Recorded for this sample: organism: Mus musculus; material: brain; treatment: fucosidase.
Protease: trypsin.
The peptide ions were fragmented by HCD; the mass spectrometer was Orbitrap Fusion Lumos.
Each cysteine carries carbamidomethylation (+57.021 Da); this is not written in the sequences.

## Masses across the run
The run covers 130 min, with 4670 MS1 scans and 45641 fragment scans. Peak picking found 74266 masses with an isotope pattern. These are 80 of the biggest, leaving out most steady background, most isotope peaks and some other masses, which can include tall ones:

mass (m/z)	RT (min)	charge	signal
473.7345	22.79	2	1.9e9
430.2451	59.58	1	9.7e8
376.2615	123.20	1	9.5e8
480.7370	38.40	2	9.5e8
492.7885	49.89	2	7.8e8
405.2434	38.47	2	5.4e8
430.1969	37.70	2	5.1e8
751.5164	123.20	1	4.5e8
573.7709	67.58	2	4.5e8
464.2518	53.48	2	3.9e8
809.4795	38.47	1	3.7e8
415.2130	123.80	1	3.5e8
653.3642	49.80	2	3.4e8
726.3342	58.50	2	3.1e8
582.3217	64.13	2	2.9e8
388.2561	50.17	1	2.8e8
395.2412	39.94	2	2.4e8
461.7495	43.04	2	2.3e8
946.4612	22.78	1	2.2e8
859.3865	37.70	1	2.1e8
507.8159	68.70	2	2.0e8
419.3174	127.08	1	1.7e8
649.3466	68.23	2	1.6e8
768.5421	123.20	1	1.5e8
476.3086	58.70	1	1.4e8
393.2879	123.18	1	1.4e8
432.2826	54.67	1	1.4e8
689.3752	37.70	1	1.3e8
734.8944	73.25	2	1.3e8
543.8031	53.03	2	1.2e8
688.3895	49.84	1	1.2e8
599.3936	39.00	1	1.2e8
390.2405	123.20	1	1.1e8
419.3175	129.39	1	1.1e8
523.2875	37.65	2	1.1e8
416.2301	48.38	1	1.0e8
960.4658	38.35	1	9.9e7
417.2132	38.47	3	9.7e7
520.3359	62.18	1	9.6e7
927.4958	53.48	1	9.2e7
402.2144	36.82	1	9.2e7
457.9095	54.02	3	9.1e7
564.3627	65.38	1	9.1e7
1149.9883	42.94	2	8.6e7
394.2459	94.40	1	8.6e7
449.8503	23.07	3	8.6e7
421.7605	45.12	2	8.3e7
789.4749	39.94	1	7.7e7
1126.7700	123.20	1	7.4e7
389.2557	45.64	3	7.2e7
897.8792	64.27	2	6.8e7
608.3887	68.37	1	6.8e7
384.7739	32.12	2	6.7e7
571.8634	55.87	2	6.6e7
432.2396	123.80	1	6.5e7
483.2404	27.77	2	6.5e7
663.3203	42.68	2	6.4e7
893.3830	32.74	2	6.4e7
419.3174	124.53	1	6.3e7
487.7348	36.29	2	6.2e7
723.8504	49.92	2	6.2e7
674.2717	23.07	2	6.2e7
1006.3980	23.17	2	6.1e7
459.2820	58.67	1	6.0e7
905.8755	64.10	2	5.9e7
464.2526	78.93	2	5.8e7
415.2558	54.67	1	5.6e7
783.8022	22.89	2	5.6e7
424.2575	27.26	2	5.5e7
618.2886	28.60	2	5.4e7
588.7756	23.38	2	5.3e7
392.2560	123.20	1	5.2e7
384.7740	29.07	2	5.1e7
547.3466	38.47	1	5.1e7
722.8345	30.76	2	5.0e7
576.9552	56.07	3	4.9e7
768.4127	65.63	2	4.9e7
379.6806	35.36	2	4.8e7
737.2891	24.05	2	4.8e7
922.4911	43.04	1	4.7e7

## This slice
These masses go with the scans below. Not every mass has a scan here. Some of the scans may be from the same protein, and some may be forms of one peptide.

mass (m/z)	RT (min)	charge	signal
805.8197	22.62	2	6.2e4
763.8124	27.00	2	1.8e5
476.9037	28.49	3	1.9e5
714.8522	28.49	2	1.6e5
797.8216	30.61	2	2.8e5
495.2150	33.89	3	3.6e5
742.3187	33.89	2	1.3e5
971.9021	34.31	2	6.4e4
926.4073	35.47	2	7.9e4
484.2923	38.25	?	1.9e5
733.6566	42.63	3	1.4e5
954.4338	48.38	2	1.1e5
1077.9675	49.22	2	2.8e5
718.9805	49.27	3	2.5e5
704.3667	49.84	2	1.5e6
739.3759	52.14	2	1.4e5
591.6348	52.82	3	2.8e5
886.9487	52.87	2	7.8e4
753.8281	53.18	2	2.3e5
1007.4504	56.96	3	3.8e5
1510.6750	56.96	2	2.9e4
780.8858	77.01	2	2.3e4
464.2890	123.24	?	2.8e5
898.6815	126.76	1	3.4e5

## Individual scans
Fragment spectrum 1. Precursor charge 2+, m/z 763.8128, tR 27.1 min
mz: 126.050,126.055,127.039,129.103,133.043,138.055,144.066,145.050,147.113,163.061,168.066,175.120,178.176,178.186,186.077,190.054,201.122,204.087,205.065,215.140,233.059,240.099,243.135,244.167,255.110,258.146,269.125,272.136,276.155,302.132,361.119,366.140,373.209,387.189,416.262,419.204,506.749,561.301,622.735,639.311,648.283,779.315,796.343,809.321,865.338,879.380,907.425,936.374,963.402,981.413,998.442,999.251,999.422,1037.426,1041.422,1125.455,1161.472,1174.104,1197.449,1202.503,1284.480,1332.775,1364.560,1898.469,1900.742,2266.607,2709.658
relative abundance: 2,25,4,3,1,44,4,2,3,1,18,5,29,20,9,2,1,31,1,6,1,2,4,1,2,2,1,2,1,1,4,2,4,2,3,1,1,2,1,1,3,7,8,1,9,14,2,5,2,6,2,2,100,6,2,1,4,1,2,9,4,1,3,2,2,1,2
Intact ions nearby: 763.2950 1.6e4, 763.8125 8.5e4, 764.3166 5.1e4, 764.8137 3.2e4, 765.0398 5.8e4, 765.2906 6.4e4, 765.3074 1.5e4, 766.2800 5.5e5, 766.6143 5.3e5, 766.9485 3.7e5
Assigned peaks: 865.338 [y8] | 215.140 [a2] | 1037.426 [y10] | 936.374 [y9] | 243.135 [b2] | 1284.480 [y12] | 648.283 [y6] | 129.103 [y1-H2O] | 147.113 [y1] | 387.189 [y3-H2O] | 258.146 [y2-H2O] | 1197.449 [y11] | 276.155 [y2] | 133.043 [C(cam) immonium]
Suggested sequence: LESCTAGCGGEEEK (0.90)

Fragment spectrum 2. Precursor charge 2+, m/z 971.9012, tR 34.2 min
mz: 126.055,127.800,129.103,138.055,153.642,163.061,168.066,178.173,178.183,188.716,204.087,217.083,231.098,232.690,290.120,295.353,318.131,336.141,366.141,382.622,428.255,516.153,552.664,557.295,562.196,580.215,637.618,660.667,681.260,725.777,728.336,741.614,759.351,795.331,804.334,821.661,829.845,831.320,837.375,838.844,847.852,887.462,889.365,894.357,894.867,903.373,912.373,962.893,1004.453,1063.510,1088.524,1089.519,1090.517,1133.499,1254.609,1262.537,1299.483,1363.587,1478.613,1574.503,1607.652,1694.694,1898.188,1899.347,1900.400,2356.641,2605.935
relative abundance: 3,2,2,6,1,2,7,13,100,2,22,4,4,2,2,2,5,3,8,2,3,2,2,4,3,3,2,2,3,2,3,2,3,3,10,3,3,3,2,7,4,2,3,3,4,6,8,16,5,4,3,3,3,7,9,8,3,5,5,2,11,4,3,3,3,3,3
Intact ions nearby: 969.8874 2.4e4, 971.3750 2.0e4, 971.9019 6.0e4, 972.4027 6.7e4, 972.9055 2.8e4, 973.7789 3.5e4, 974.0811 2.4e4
Assigned peaks: 962.893 [precursor-H2O++] | 1607.652 [b15] | 804.334 [b15++] | 1262.537 [b12] | 912.373 [b17++] | 1133.499 [b11] | 838.844 [b16-H2O++] | 903.373 [b17-H2O++] | 1478.613 [b14] | 1363.587 [b13] | 318.131 [y3-H2O] | 1004.453 [b10] | 557.295 [b5] | 847.852 [b16++] | 1694.694 [b16] | 231.098 [y2-H2O] | 336.141 [y3] | 795.331 [b15-H2O++] | 759.351 [b7] | 562.196 [y5-H2O] | 681.260 [y6] | 1299.483 [y12] | 580.215 [y5] | 428.255 [b4]
Suggested sequence: KLDAESDGSTEETDESET (0.99)

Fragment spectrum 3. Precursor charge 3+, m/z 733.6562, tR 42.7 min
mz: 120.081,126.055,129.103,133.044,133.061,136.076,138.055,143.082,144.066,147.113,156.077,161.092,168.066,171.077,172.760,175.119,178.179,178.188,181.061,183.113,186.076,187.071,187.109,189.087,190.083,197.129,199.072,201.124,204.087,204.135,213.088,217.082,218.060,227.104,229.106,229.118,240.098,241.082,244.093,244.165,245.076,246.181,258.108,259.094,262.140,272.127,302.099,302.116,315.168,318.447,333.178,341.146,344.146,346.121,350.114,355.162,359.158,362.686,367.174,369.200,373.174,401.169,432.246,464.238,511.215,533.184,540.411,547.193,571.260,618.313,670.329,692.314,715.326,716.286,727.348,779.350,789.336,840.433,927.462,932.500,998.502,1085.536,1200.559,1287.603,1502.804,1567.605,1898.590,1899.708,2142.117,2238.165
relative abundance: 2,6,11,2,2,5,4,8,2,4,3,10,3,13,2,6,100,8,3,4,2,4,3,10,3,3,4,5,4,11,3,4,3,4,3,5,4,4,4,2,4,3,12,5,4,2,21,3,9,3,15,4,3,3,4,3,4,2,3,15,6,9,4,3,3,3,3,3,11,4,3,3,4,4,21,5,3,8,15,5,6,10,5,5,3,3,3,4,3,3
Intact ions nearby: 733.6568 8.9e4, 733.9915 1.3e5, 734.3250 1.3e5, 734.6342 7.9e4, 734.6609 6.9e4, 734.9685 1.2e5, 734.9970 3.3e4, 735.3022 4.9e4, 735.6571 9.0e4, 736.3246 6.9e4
Assigned peaks: 727.348 [y7] | 369.200 [y3] | 927.462 [y9] | 171.077 [b2-H2O] | 258.108 [b3-H2O] | 571.260 [y5] | 189.087 [b2] | 1085.536 [y11] | 161.092 [a2] | 840.433 [y8] | 175.119 [y1] | 998.502 [y10] | 1200.559 [y12] | 1287.603 [y13] | 359.158 [b4-H2O] | 670.329 [y6] | 464.238 [y9++]
Suggested sequence: STSTSTSMESDSASLGVSDHGR (0.99)

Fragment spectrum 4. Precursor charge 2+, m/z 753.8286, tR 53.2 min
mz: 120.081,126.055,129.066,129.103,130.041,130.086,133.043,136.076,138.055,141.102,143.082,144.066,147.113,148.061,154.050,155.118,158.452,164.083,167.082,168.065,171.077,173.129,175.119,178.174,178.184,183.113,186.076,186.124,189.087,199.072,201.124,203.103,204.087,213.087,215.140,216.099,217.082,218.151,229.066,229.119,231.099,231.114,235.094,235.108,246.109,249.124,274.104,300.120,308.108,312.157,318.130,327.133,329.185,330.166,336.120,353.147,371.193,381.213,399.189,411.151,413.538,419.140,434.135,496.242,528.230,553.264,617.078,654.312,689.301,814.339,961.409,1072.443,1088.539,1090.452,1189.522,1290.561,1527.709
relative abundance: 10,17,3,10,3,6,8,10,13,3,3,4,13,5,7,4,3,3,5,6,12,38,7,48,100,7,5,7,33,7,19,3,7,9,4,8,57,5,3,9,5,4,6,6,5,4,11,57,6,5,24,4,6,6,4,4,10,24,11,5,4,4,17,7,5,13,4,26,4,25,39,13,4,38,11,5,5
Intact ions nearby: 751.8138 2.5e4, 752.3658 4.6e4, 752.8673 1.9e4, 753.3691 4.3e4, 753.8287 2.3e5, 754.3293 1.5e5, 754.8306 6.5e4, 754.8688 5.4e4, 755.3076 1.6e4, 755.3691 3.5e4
Assigned peaks: 217.082 [b2] | 300.120 [b3-H2O] | 961.409 [y8] | 1090.452 [y9] | 189.087 [a2] | 654.312 [y6] | 814.339 [y7] | 318.130 [b3] | 381.213 [y3] | 201.124 [y2-NH3] | 434.135 [internal-CTGD] | 147.113 [y1] | 553.264 [y5] | 1072.443 [y9-H2O] | 399.189 [b4-H2O] | 274.104 [internal-TGD] | 1189.522 [y10] | 136.076 [Y immonium] | 120.081 [F immonium] | 129.103 [y1-H2O] | 229.119 [internal-VE] | 213.087 [internal-ET-H2O] | 133.043 [C(cam) immonium] | 199.072 [b2-H2O] | 496.242 [y4] | 308.108 [internal-FC] | 235.108 [internal-YA] | 330.166 [internal-ETV] | 130.086 [y1-NH3] | 231.099 [internal-ET] | 218.151 [y2] | 1290.561 [y11] | 312.157 [internal-ETV-H2O] | 528.230 [b5-H2O] | 336.120 [internal-GDY] | 203.103 [internal-ET-CO]
Suggested sequence: SETVEFCTGDYAK (0.99)

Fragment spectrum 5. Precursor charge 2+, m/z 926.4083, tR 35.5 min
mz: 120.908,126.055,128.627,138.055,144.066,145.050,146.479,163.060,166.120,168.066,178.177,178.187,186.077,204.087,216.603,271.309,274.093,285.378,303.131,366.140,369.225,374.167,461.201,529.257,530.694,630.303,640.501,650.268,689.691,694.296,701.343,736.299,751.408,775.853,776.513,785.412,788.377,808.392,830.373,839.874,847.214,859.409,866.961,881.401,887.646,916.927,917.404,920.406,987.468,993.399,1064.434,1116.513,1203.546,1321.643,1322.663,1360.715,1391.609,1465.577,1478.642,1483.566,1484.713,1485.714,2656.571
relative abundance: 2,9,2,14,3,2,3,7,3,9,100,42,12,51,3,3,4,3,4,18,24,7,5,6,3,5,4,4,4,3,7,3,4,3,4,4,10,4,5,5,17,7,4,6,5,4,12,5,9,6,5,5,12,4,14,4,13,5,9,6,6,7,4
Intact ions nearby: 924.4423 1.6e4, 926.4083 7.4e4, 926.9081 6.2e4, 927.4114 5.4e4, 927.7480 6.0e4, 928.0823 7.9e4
Assigned peaks: 369.225 [y3] | 1391.609 [y13] | 1203.546 [y11] | 917.404 [precursor-H2O++] | 788.377 [y7] | 1478.642 [y14] | 987.468 [y9] | 374.167 [b4] | 859.409 [y8] | 701.343 [y6] | 1483.566 [b15] | 529.257 [y4] | 993.399 [b10] | 1465.577 [b15-H2O] | 1116.513 [y10] | 1064.434 [b11] | 630.303 [y5] | 461.201 [b5] | 830.373 [y16-H2O++] | 303.131 [b3] | 736.299 [b8]
Suggested sequence: SSQASGMSEQASATCPPR (0.99)

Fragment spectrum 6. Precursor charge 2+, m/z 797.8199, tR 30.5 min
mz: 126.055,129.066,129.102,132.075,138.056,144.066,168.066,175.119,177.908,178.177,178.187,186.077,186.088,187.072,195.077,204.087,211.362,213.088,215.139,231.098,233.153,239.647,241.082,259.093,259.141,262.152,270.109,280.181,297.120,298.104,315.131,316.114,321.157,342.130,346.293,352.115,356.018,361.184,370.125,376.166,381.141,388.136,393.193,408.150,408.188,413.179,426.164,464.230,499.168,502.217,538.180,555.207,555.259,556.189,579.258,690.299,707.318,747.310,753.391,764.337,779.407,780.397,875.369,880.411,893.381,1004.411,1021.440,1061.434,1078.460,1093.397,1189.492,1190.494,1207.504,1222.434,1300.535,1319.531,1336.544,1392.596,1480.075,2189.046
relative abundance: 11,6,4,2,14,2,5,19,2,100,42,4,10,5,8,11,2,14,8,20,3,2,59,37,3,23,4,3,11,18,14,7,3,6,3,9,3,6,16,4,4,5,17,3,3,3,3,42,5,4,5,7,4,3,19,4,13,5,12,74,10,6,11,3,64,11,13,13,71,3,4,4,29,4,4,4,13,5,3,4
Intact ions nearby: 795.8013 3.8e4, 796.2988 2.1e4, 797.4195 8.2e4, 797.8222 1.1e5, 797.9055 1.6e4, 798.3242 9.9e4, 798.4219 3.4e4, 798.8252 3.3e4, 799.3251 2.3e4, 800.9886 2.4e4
Assigned peaks: 764.337 [y7] | 1078.460 [y10] | 893.381 [y8] | 241.082 [b2-H2O] | 464.230 [y4] | 259.093 [b2] | 1207.504 [y11] | 262.152 [y2] | 231.098 [a2] | 175.119 [y1] | 579.258 [y5] | 298.104 [internal-EEG-H2O] | 393.193 [y3] | 370.125 [b3-H2O] | 315.131 [internal-EGQ] | 1021.440 [y9] | 1336.544 [y12] | 1061.434 [y10-NH3] | 707.318 [y6] | 1004.411 [y9-NH3] | 297.120 [internal-EGQ-H2O] | 875.369 [y8-H2O] | 186.088 [internal-GQ] | 316.114 [internal-EEG] | 187.072 [internal-EG] | 388.136 [b3] | 499.168 [b4-H2O] | 747.310 [y7-NH3] | 1190.494 [y11-H2O 13C] | 1189.492 [y11-H2O] | 1319.531 [y12-NH3] | 376.166 [y3-NH3] | 502.217 [y9-H2O++] | 556.189 [b5-H2O]
Suggested sequence: EEEEGQEGQDAMSR (0.99)

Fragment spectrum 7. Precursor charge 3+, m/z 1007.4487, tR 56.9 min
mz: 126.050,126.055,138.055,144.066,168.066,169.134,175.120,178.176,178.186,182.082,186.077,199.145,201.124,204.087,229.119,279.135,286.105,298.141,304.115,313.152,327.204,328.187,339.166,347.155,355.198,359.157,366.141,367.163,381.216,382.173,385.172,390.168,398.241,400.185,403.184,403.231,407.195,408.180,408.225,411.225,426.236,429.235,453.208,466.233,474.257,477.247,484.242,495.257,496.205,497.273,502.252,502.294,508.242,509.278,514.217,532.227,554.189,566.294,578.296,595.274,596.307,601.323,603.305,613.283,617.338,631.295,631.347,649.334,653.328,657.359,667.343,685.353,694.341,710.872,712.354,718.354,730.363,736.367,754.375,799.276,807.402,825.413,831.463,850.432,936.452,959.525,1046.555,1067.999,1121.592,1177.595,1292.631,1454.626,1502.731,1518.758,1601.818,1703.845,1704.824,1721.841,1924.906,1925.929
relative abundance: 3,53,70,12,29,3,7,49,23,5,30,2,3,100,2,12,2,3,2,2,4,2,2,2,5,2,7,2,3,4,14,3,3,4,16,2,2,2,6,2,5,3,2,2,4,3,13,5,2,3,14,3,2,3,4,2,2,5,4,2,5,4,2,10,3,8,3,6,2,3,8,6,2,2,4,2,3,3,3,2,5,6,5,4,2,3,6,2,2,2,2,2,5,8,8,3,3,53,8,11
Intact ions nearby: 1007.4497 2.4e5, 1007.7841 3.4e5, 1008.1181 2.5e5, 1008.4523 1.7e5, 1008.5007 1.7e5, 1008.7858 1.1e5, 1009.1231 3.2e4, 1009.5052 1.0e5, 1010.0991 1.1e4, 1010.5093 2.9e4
Assigned peaks: 204.087 [HexNAc oxonium] | 138.055 [HexNAc fragment oxonium] | 1721.841 [Y1] | 186.077 [HexNAc-H2O oxonium] | 168.066 [HexNAc-2H2O oxonium] | 144.066 [HexNAc fragment oxonium] | 1924.906 [Y2] | 1518.758 [Y0] | 175.120 [y1] | 366.141 [HexHexNAc oxonium] | 1046.555 [y9] | 831.463 [y7] | 631.347 [y5] | 429.235 [internal-SIEV] | 201.124 [internal-SI] | 502.294 [y4] | 959.525 [y8] | 1177.595 [y10] | 328.187 [internal-VLD] | 403.231 [y3] | 229.119 [internal-EV]
Suggested sequence: VQN[+1501.5553]MSQSIEVLDR (0.90)

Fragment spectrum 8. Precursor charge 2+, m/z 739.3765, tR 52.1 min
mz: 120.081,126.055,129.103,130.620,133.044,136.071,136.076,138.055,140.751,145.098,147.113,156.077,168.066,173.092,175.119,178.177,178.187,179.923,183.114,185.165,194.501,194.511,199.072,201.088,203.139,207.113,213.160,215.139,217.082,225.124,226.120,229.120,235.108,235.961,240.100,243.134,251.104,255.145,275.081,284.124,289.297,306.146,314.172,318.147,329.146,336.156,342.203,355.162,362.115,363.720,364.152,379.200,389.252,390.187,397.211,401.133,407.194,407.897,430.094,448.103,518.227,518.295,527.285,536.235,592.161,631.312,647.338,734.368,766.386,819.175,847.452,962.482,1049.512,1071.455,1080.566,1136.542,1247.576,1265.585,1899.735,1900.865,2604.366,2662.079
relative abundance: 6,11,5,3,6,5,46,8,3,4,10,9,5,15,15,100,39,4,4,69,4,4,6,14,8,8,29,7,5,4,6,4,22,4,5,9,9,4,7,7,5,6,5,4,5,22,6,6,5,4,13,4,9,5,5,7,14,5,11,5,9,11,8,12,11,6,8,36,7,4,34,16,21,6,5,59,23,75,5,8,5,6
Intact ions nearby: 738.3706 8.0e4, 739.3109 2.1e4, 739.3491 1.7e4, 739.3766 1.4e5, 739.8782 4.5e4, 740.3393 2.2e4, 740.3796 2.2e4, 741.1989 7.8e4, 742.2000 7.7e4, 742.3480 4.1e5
Assigned peaks: 1265.585 [y11] | 185.165 [a2] | 1136.542 [y10] | 734.368 [y6] | 847.452 [y7] | 213.160 [b2] | 1247.576 [y11-H2O] | 1049.512 [y9] | 962.482 [y8] | 175.119 [y1] | 518.295 [y4] | 389.252 [y3] | 647.338 [y5] | 342.203 [b3]
Suggested sequence: VIESSDLSEETIR (0.99)

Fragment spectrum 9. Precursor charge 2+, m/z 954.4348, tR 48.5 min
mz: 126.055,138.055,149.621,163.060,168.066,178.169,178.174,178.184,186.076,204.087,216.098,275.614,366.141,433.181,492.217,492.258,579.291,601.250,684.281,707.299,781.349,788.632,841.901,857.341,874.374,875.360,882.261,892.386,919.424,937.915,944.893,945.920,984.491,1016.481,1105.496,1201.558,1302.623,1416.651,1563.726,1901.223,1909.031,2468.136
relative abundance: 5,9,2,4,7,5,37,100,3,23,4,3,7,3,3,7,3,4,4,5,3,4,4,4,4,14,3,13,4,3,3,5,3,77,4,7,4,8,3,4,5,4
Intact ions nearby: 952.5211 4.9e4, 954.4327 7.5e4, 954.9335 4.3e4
Assigned peaks: 1016.481 [y9] | 875.360 [b8-NH3] | 892.386 [b8] | 1416.651 [y13] | 492.258 [y4] | 1201.558 [y11] | 945.920 [precursor-NH3++] | 707.299 [b6] | 874.374 [b8-H2O] | 216.098 [b2] | 1302.623 [y12] | 919.424 [y8] | 1563.726 [y14] | 579.291 [y5] | 492.217 [b4]
Suggested sequence: NTEFNTGQPPQDSPYGR (0.99)

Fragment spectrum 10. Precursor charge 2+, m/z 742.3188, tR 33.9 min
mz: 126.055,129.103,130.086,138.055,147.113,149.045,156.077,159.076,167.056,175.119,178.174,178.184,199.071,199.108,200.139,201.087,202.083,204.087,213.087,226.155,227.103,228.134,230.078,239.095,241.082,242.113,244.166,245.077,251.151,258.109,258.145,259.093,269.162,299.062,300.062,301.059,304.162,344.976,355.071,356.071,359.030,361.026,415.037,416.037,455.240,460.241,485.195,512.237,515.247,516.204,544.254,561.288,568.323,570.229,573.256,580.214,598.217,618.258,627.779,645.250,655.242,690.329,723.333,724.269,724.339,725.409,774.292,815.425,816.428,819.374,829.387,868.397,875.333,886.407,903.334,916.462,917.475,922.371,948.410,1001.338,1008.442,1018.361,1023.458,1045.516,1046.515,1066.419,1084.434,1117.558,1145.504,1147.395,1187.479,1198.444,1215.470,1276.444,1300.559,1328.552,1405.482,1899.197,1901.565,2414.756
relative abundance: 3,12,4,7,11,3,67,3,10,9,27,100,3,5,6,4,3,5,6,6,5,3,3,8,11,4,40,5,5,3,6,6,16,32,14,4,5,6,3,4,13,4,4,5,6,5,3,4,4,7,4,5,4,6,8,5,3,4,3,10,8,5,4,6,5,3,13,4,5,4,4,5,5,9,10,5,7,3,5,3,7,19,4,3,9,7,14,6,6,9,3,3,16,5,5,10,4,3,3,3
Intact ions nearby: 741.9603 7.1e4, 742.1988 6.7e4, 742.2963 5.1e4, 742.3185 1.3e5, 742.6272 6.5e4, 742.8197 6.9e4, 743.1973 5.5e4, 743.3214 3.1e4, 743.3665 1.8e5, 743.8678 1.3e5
Assigned peaks: 156.077 [y1] | 1215.470 [b13] | 269.162 [y2] | 1084.434 [b12] | 1328.552 [b14] | 886.407 [y9] | 655.242 [b7] | 1066.419 [b12-H2O] | 724.269 [b8-H2O] | 570.229 [a6] | 1300.559 [a14] | 724.339 [y7-H2O] | 251.151 [y2-H2O] | 580.214 [b6-H2O] | 868.397 [y9-H2O] | 512.237 [y10++] | 544.254 [y5] | 829.387 [y8] | 242.113 [internal-GSP] | 1023.458 [y10] | 1187.479 [a13] | 627.779 [y13++] | 202.083 [a2] | 922.371 [b10-H2O] | 230.078 [b2] | 598.217 [b6] | 1198.444 [b13-NH3]
Suggested sequence: DNSGSHGSPTSGMLH (0.99)

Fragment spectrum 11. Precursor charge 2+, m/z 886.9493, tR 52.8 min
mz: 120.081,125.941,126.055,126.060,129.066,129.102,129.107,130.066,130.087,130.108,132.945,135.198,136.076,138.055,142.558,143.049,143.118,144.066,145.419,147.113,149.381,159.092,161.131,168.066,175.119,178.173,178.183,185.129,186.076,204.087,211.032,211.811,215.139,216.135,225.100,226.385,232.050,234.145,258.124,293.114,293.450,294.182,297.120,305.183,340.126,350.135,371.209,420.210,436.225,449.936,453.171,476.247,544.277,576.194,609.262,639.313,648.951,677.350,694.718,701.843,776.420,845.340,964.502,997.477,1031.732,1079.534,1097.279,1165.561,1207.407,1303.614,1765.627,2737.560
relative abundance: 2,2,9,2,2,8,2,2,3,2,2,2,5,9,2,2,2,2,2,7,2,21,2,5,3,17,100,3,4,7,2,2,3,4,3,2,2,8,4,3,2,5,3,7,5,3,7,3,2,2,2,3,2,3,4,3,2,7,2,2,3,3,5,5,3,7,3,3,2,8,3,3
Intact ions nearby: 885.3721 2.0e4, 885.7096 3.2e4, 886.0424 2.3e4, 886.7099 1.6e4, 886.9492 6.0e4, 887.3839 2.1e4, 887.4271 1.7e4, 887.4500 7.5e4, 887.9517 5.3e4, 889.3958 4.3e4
Assigned peaks: 159.092 [W immonium] | 234.145 [y2] | 129.102 [y1-H2O] | 1303.614 [y13] | 147.113 [y1] | 677.350 [y7] | 371.209 [b3] | 305.183 [y3] | 1079.534 [y11] | 340.126 [internal-SHD] | 997.477 [b9] | 964.502 [y10] | 216.135 [y2-H2O] | 185.129 [b2] | 420.210 [y4] | 1165.561 [b11-H2O] | 130.087 [y1-NH3] | 776.420 [y8] | 701.843 [y14++]
Suggested sequence: LAWVSHDSTVSVADASK (0.99)

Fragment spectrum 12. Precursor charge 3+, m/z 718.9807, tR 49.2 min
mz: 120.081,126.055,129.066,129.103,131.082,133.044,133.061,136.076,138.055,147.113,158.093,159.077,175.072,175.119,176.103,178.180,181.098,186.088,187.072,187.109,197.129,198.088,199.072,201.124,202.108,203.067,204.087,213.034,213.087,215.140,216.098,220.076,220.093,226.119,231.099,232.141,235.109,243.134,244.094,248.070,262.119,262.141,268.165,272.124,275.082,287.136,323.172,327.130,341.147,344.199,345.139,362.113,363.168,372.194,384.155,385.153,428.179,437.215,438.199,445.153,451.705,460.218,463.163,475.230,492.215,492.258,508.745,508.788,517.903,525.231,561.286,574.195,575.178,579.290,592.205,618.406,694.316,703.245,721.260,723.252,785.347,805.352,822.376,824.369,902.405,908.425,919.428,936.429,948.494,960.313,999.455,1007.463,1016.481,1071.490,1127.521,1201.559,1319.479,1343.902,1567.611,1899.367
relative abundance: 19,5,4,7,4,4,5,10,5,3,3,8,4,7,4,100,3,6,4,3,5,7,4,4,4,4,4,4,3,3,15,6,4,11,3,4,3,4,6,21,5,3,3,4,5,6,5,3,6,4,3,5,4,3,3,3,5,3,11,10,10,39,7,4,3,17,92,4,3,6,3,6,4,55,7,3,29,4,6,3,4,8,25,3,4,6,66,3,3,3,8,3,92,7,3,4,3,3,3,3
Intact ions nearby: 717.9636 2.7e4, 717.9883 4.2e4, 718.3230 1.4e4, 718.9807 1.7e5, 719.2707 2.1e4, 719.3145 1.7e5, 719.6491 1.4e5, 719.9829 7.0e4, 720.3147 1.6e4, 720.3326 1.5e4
Relative to scan 9, this peptide measures about 247.07 Da heavier. The peaks in common include that scan's y4, y5, y8, y9 and y11. Moved by the same mass: that scan's b2 to 463.163 (b4 here).
Assigned peaks: 1016.481 [y9] | 508.745 [y9++] | 919.428 [y8] | 579.290 [y5] | 460.218 [y8++] | 694.316 [y6] | 822.376 [y7] | 248.070 [b2] | 120.081 [F immonium] | 492.258 [y4] | 216.098 [internal-NT] | 438.199 [internal-PPQD] | 226.119 [internal-QP] | 451.705 [y8-NH3++] | 136.076 [Y immonium] | 445.153 [b4-H2O] | 805.352 [y7-NH3] | 999.455 [y9-NH3] | 159.077 [internal-TG] | 175.119 [y1] | 198.088 [internal-NT-H2O] | 463.163 [b4] | 592.205 [b5] | 574.195 [b5-H2O] | 287.136 [internal-TGQ] | 341.147 [internal-PQD] | 186.088 [internal-GQ] | 220.076 [a2] | 244.094 [internal-QD] | 721.260 [b6-H2O] | 525.231 [internal-PPQDS] | 362.113 [b3] | 275.082 [internal-CN] | 262.119 [internal-FN] | 428.179 [internal-PQDS] | 323.172 [internal-QPP] | 902.405 [y8-NH3] | 475.230 [y4-NH3] | 131.082 [internal-TG-CO] | 203.067 [internal-DS] | 232.141 [y2] | 363.168 [internal-FNT] | 1201.559 [y11] | 133.044 [C(cam) immonium] | 175.072 [internal-DS-CO] | 575.178 [b5-NH3] | 158.093 [y1-NH3] | 1127.521 [y10-NH3] | 327.130 [internal-NTE-H2O] | 213.087 [internal-TE-H2O] | 231.099 [internal-TE] | 345.139 [internal-NTE]
Suggested sequence: SCNTEFNTGQPPQDSPYGR (0.99)

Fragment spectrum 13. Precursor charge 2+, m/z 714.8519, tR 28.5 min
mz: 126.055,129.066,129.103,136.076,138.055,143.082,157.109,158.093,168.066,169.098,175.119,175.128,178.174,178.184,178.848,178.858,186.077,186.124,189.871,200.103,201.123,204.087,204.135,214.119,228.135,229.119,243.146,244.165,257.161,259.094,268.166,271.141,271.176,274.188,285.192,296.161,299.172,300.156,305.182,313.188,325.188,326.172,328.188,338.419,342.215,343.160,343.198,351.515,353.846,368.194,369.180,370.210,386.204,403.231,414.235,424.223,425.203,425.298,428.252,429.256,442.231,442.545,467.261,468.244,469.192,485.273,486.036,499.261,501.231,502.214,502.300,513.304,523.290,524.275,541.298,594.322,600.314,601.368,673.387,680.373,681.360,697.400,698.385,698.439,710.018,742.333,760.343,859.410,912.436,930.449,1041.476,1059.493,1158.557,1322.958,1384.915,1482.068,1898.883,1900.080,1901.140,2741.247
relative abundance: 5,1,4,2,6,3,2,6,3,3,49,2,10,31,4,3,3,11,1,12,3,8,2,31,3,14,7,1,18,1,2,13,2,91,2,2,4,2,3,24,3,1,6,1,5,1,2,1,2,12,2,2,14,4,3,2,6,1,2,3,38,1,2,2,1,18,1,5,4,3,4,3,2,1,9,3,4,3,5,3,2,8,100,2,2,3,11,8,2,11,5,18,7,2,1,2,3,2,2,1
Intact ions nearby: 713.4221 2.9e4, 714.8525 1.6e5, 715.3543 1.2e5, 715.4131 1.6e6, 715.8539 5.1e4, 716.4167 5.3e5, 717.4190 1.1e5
Assigned peaks: 1059.493 [y10] | 271.141 [b4] | 200.103 [b3] | 186.124 [y2-H2O] | 760.343 [y7] | 859.410 [y8] | 1158.557 [y11] | 243.146 [a4] | 499.261 [y5] | 342.215 [a5] | 1041.476 [y10-H2O] | 600.314 [y6] | 129.103 [y1-H2O] | 305.182 [y3] | 143.082 [b2] | 742.333 [y7-H2O] | 370.210 [b5] | 204.135 [y2]
Suggested sequence: AAGAVEAVCTGHTGK (0.90)

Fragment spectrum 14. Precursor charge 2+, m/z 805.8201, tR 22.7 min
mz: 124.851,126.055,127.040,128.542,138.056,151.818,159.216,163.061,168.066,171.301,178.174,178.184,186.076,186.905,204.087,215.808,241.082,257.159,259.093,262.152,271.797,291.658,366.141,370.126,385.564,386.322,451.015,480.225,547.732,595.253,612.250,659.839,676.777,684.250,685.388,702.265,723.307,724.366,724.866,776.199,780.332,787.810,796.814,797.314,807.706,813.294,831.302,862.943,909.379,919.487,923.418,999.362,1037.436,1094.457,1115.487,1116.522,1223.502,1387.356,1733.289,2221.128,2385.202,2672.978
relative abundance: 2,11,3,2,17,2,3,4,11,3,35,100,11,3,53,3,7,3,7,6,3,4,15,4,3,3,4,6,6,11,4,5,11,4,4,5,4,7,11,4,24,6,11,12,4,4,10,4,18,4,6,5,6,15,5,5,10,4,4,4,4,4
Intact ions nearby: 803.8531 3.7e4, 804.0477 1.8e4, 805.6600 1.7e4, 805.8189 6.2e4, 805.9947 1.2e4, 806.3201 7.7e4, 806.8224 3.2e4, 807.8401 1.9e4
Compared with scan 6, the neutral mass is about 16.00 Da heavier. The peaks in common include scan 6's b2 and y2. Moved by the same mass: scan 6's y4 to 480.225, y5 to 595.253, y6 to 723.307, y7 to 780.332, y8 to 909.379.
Assigned peaks: 780.332 [y7] | 909.379 [y8] | 1094.457 [y10] | 797.314 [precursor-H2O++ 13C] | 595.253 [y5] | 676.777 [y12++] | 796.814 [precursor-H2O++] | 1223.502 [y11] | 831.302 [b7] | 241.082 [b2-H2O] | 259.093 [b2] | 547.732 [y10++] | 480.225 [y4] | 1037.436 [y9] | 262.152 [y2] | 702.265 [b6] | 999.362 [b9-NH3] | 813.294 [b7-H2O] | 723.307 [y6] | 370.126 [b3-H2O] | 612.250 [y11++] | 684.250 [b6-H2O]
Suggested sequence: EEEEGQEGQDAM[+15.9949]SR (0.99)

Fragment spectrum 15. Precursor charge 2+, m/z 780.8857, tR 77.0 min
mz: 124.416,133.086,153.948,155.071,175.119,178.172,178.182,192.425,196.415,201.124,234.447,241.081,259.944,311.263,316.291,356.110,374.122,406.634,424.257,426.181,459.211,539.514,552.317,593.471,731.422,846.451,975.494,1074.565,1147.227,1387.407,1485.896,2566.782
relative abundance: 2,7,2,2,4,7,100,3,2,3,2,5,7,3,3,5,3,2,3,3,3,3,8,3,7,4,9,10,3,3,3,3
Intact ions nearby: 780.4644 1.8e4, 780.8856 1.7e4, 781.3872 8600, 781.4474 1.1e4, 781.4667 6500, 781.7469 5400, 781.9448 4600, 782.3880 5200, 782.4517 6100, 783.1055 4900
Assigned peaks: 1074.565 [y9] | 975.494 [y8] | 731.422 [y6] | 356.110 [b3-H2O] | 241.081 [b2-H2O] | 175.119 [y1] | 846.451 [y7] | 374.122 [b3]
Suggested sequence: EEDIVEDGWTIVR (0.99)

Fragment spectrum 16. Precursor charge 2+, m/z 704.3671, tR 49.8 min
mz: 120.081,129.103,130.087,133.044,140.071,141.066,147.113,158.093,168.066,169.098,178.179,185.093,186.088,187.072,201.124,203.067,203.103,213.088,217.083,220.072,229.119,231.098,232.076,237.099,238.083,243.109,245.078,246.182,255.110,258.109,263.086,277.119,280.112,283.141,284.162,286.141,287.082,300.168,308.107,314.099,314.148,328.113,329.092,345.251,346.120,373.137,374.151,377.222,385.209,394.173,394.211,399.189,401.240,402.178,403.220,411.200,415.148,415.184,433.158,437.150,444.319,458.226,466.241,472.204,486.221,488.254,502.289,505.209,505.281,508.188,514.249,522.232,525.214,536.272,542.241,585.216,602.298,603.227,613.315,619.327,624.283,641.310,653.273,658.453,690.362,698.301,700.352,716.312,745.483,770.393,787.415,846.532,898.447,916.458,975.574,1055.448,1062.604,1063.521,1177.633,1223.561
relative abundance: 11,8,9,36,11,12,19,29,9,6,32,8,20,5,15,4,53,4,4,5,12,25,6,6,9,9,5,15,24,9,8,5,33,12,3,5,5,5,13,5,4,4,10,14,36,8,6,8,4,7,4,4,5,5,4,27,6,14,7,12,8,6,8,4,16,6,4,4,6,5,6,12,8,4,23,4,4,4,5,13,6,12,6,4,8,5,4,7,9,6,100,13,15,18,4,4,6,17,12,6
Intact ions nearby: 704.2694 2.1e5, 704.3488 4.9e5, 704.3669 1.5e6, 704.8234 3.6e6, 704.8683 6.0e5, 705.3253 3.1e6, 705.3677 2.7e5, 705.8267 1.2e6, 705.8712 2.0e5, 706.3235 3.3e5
Assigned peaks: 203.103 [a2] | 231.098 [b2] | 147.113 [y1] | 246.182 [y2] | 345.251 [y3] | 846.532 [y8] | 1177.633 [y11] | 130.087 [y1-NH3] | 745.483 [y7] | 444.319 [y4] | 129.103 [y1-H2O] | 433.158 [b4] | 1062.604 [y10] | 415.148 [b4-H2O] | 401.240 [internal-STLV] | 975.574 [y9] | 213.088 [b2-H2O] | 403.220 [internal-TSTL] | 328.113 [b3-H2O] | 658.453 [y6]
Suggested sequence: TEDSETSTLVVVK (0.99)

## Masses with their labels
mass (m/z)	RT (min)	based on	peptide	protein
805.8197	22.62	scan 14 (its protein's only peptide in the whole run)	EEEEGQEGQDAM[+15.9949]SR	Unc13a (rests on one peptide)
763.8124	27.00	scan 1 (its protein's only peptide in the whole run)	LESCTAGCGGEEEK	Osbp2 (rests on one peptide)
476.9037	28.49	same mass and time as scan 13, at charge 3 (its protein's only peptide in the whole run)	AAGAVEAVCTGHTGK	Ppp6r2 (rests on one peptide)
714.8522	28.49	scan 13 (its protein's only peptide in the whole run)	AAGAVEAVCTGHTGK	Ppp6r2 (rests on one peptide)
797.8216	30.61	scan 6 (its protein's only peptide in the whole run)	EEEEGQEGQDAMSR	Unc13a (rests on one peptide)
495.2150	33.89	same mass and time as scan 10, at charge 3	DNSGSHGSPTSGMLH	Phyhip
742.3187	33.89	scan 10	DNSGSHGSPTSGMLH	Phyhip
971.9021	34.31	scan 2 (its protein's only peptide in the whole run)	KLDAESDGSTEETDESET	Cstpp1 (rests on one peptide)
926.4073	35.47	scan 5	SSQASGMSEQASATCPPR	Uso1
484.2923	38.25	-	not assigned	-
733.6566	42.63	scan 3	STSTSTSMESDSASLGVSDHGR	Arfgef3
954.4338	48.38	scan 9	NTEFNTGQPPQDSPYGR	Phyhip
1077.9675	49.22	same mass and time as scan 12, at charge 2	SCNTEFNTGQPPQDSPYGR	Phyhip
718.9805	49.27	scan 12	SCNTEFNTGQPPQDSPYGR	Phyhip
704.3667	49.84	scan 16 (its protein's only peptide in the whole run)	TEDSETSTLVVVK	Prepl (rests on one peptide)
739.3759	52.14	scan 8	VIESSDLSEETIR	Clip2
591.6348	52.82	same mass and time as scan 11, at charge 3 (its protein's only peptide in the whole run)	LAWVSHDSTVSVADASK	Arpc1a (rests on one peptide)
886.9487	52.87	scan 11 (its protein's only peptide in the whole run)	LAWVSHDSTVSVADASK	Arpc1a (rests on one peptide)
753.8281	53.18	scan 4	SETVEFCTGDYAK	Phyhip
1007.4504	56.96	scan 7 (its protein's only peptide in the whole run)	VQN[+1501.5553]MSQSIEVLDR	Olfm1 (rests on one peptide)
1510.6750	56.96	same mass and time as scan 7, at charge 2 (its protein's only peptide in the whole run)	VQN[+1501.5553]MSQSIEVLDR	Olfm1 (rests on one peptide)
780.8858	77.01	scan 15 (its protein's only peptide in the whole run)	EEDIVEDGWTIVR	Tsr2 (rests on one peptide)
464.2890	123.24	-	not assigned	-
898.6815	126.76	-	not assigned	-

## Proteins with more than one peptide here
- Scans 4, 9, 10 and 12: 4 peptides of Phytanoyl-CoA hydroxylase-interacting protein (Phyhip, Q8K0S0). These scans cover residues 105-117, 166-180 and 185-203 of its 330 residues.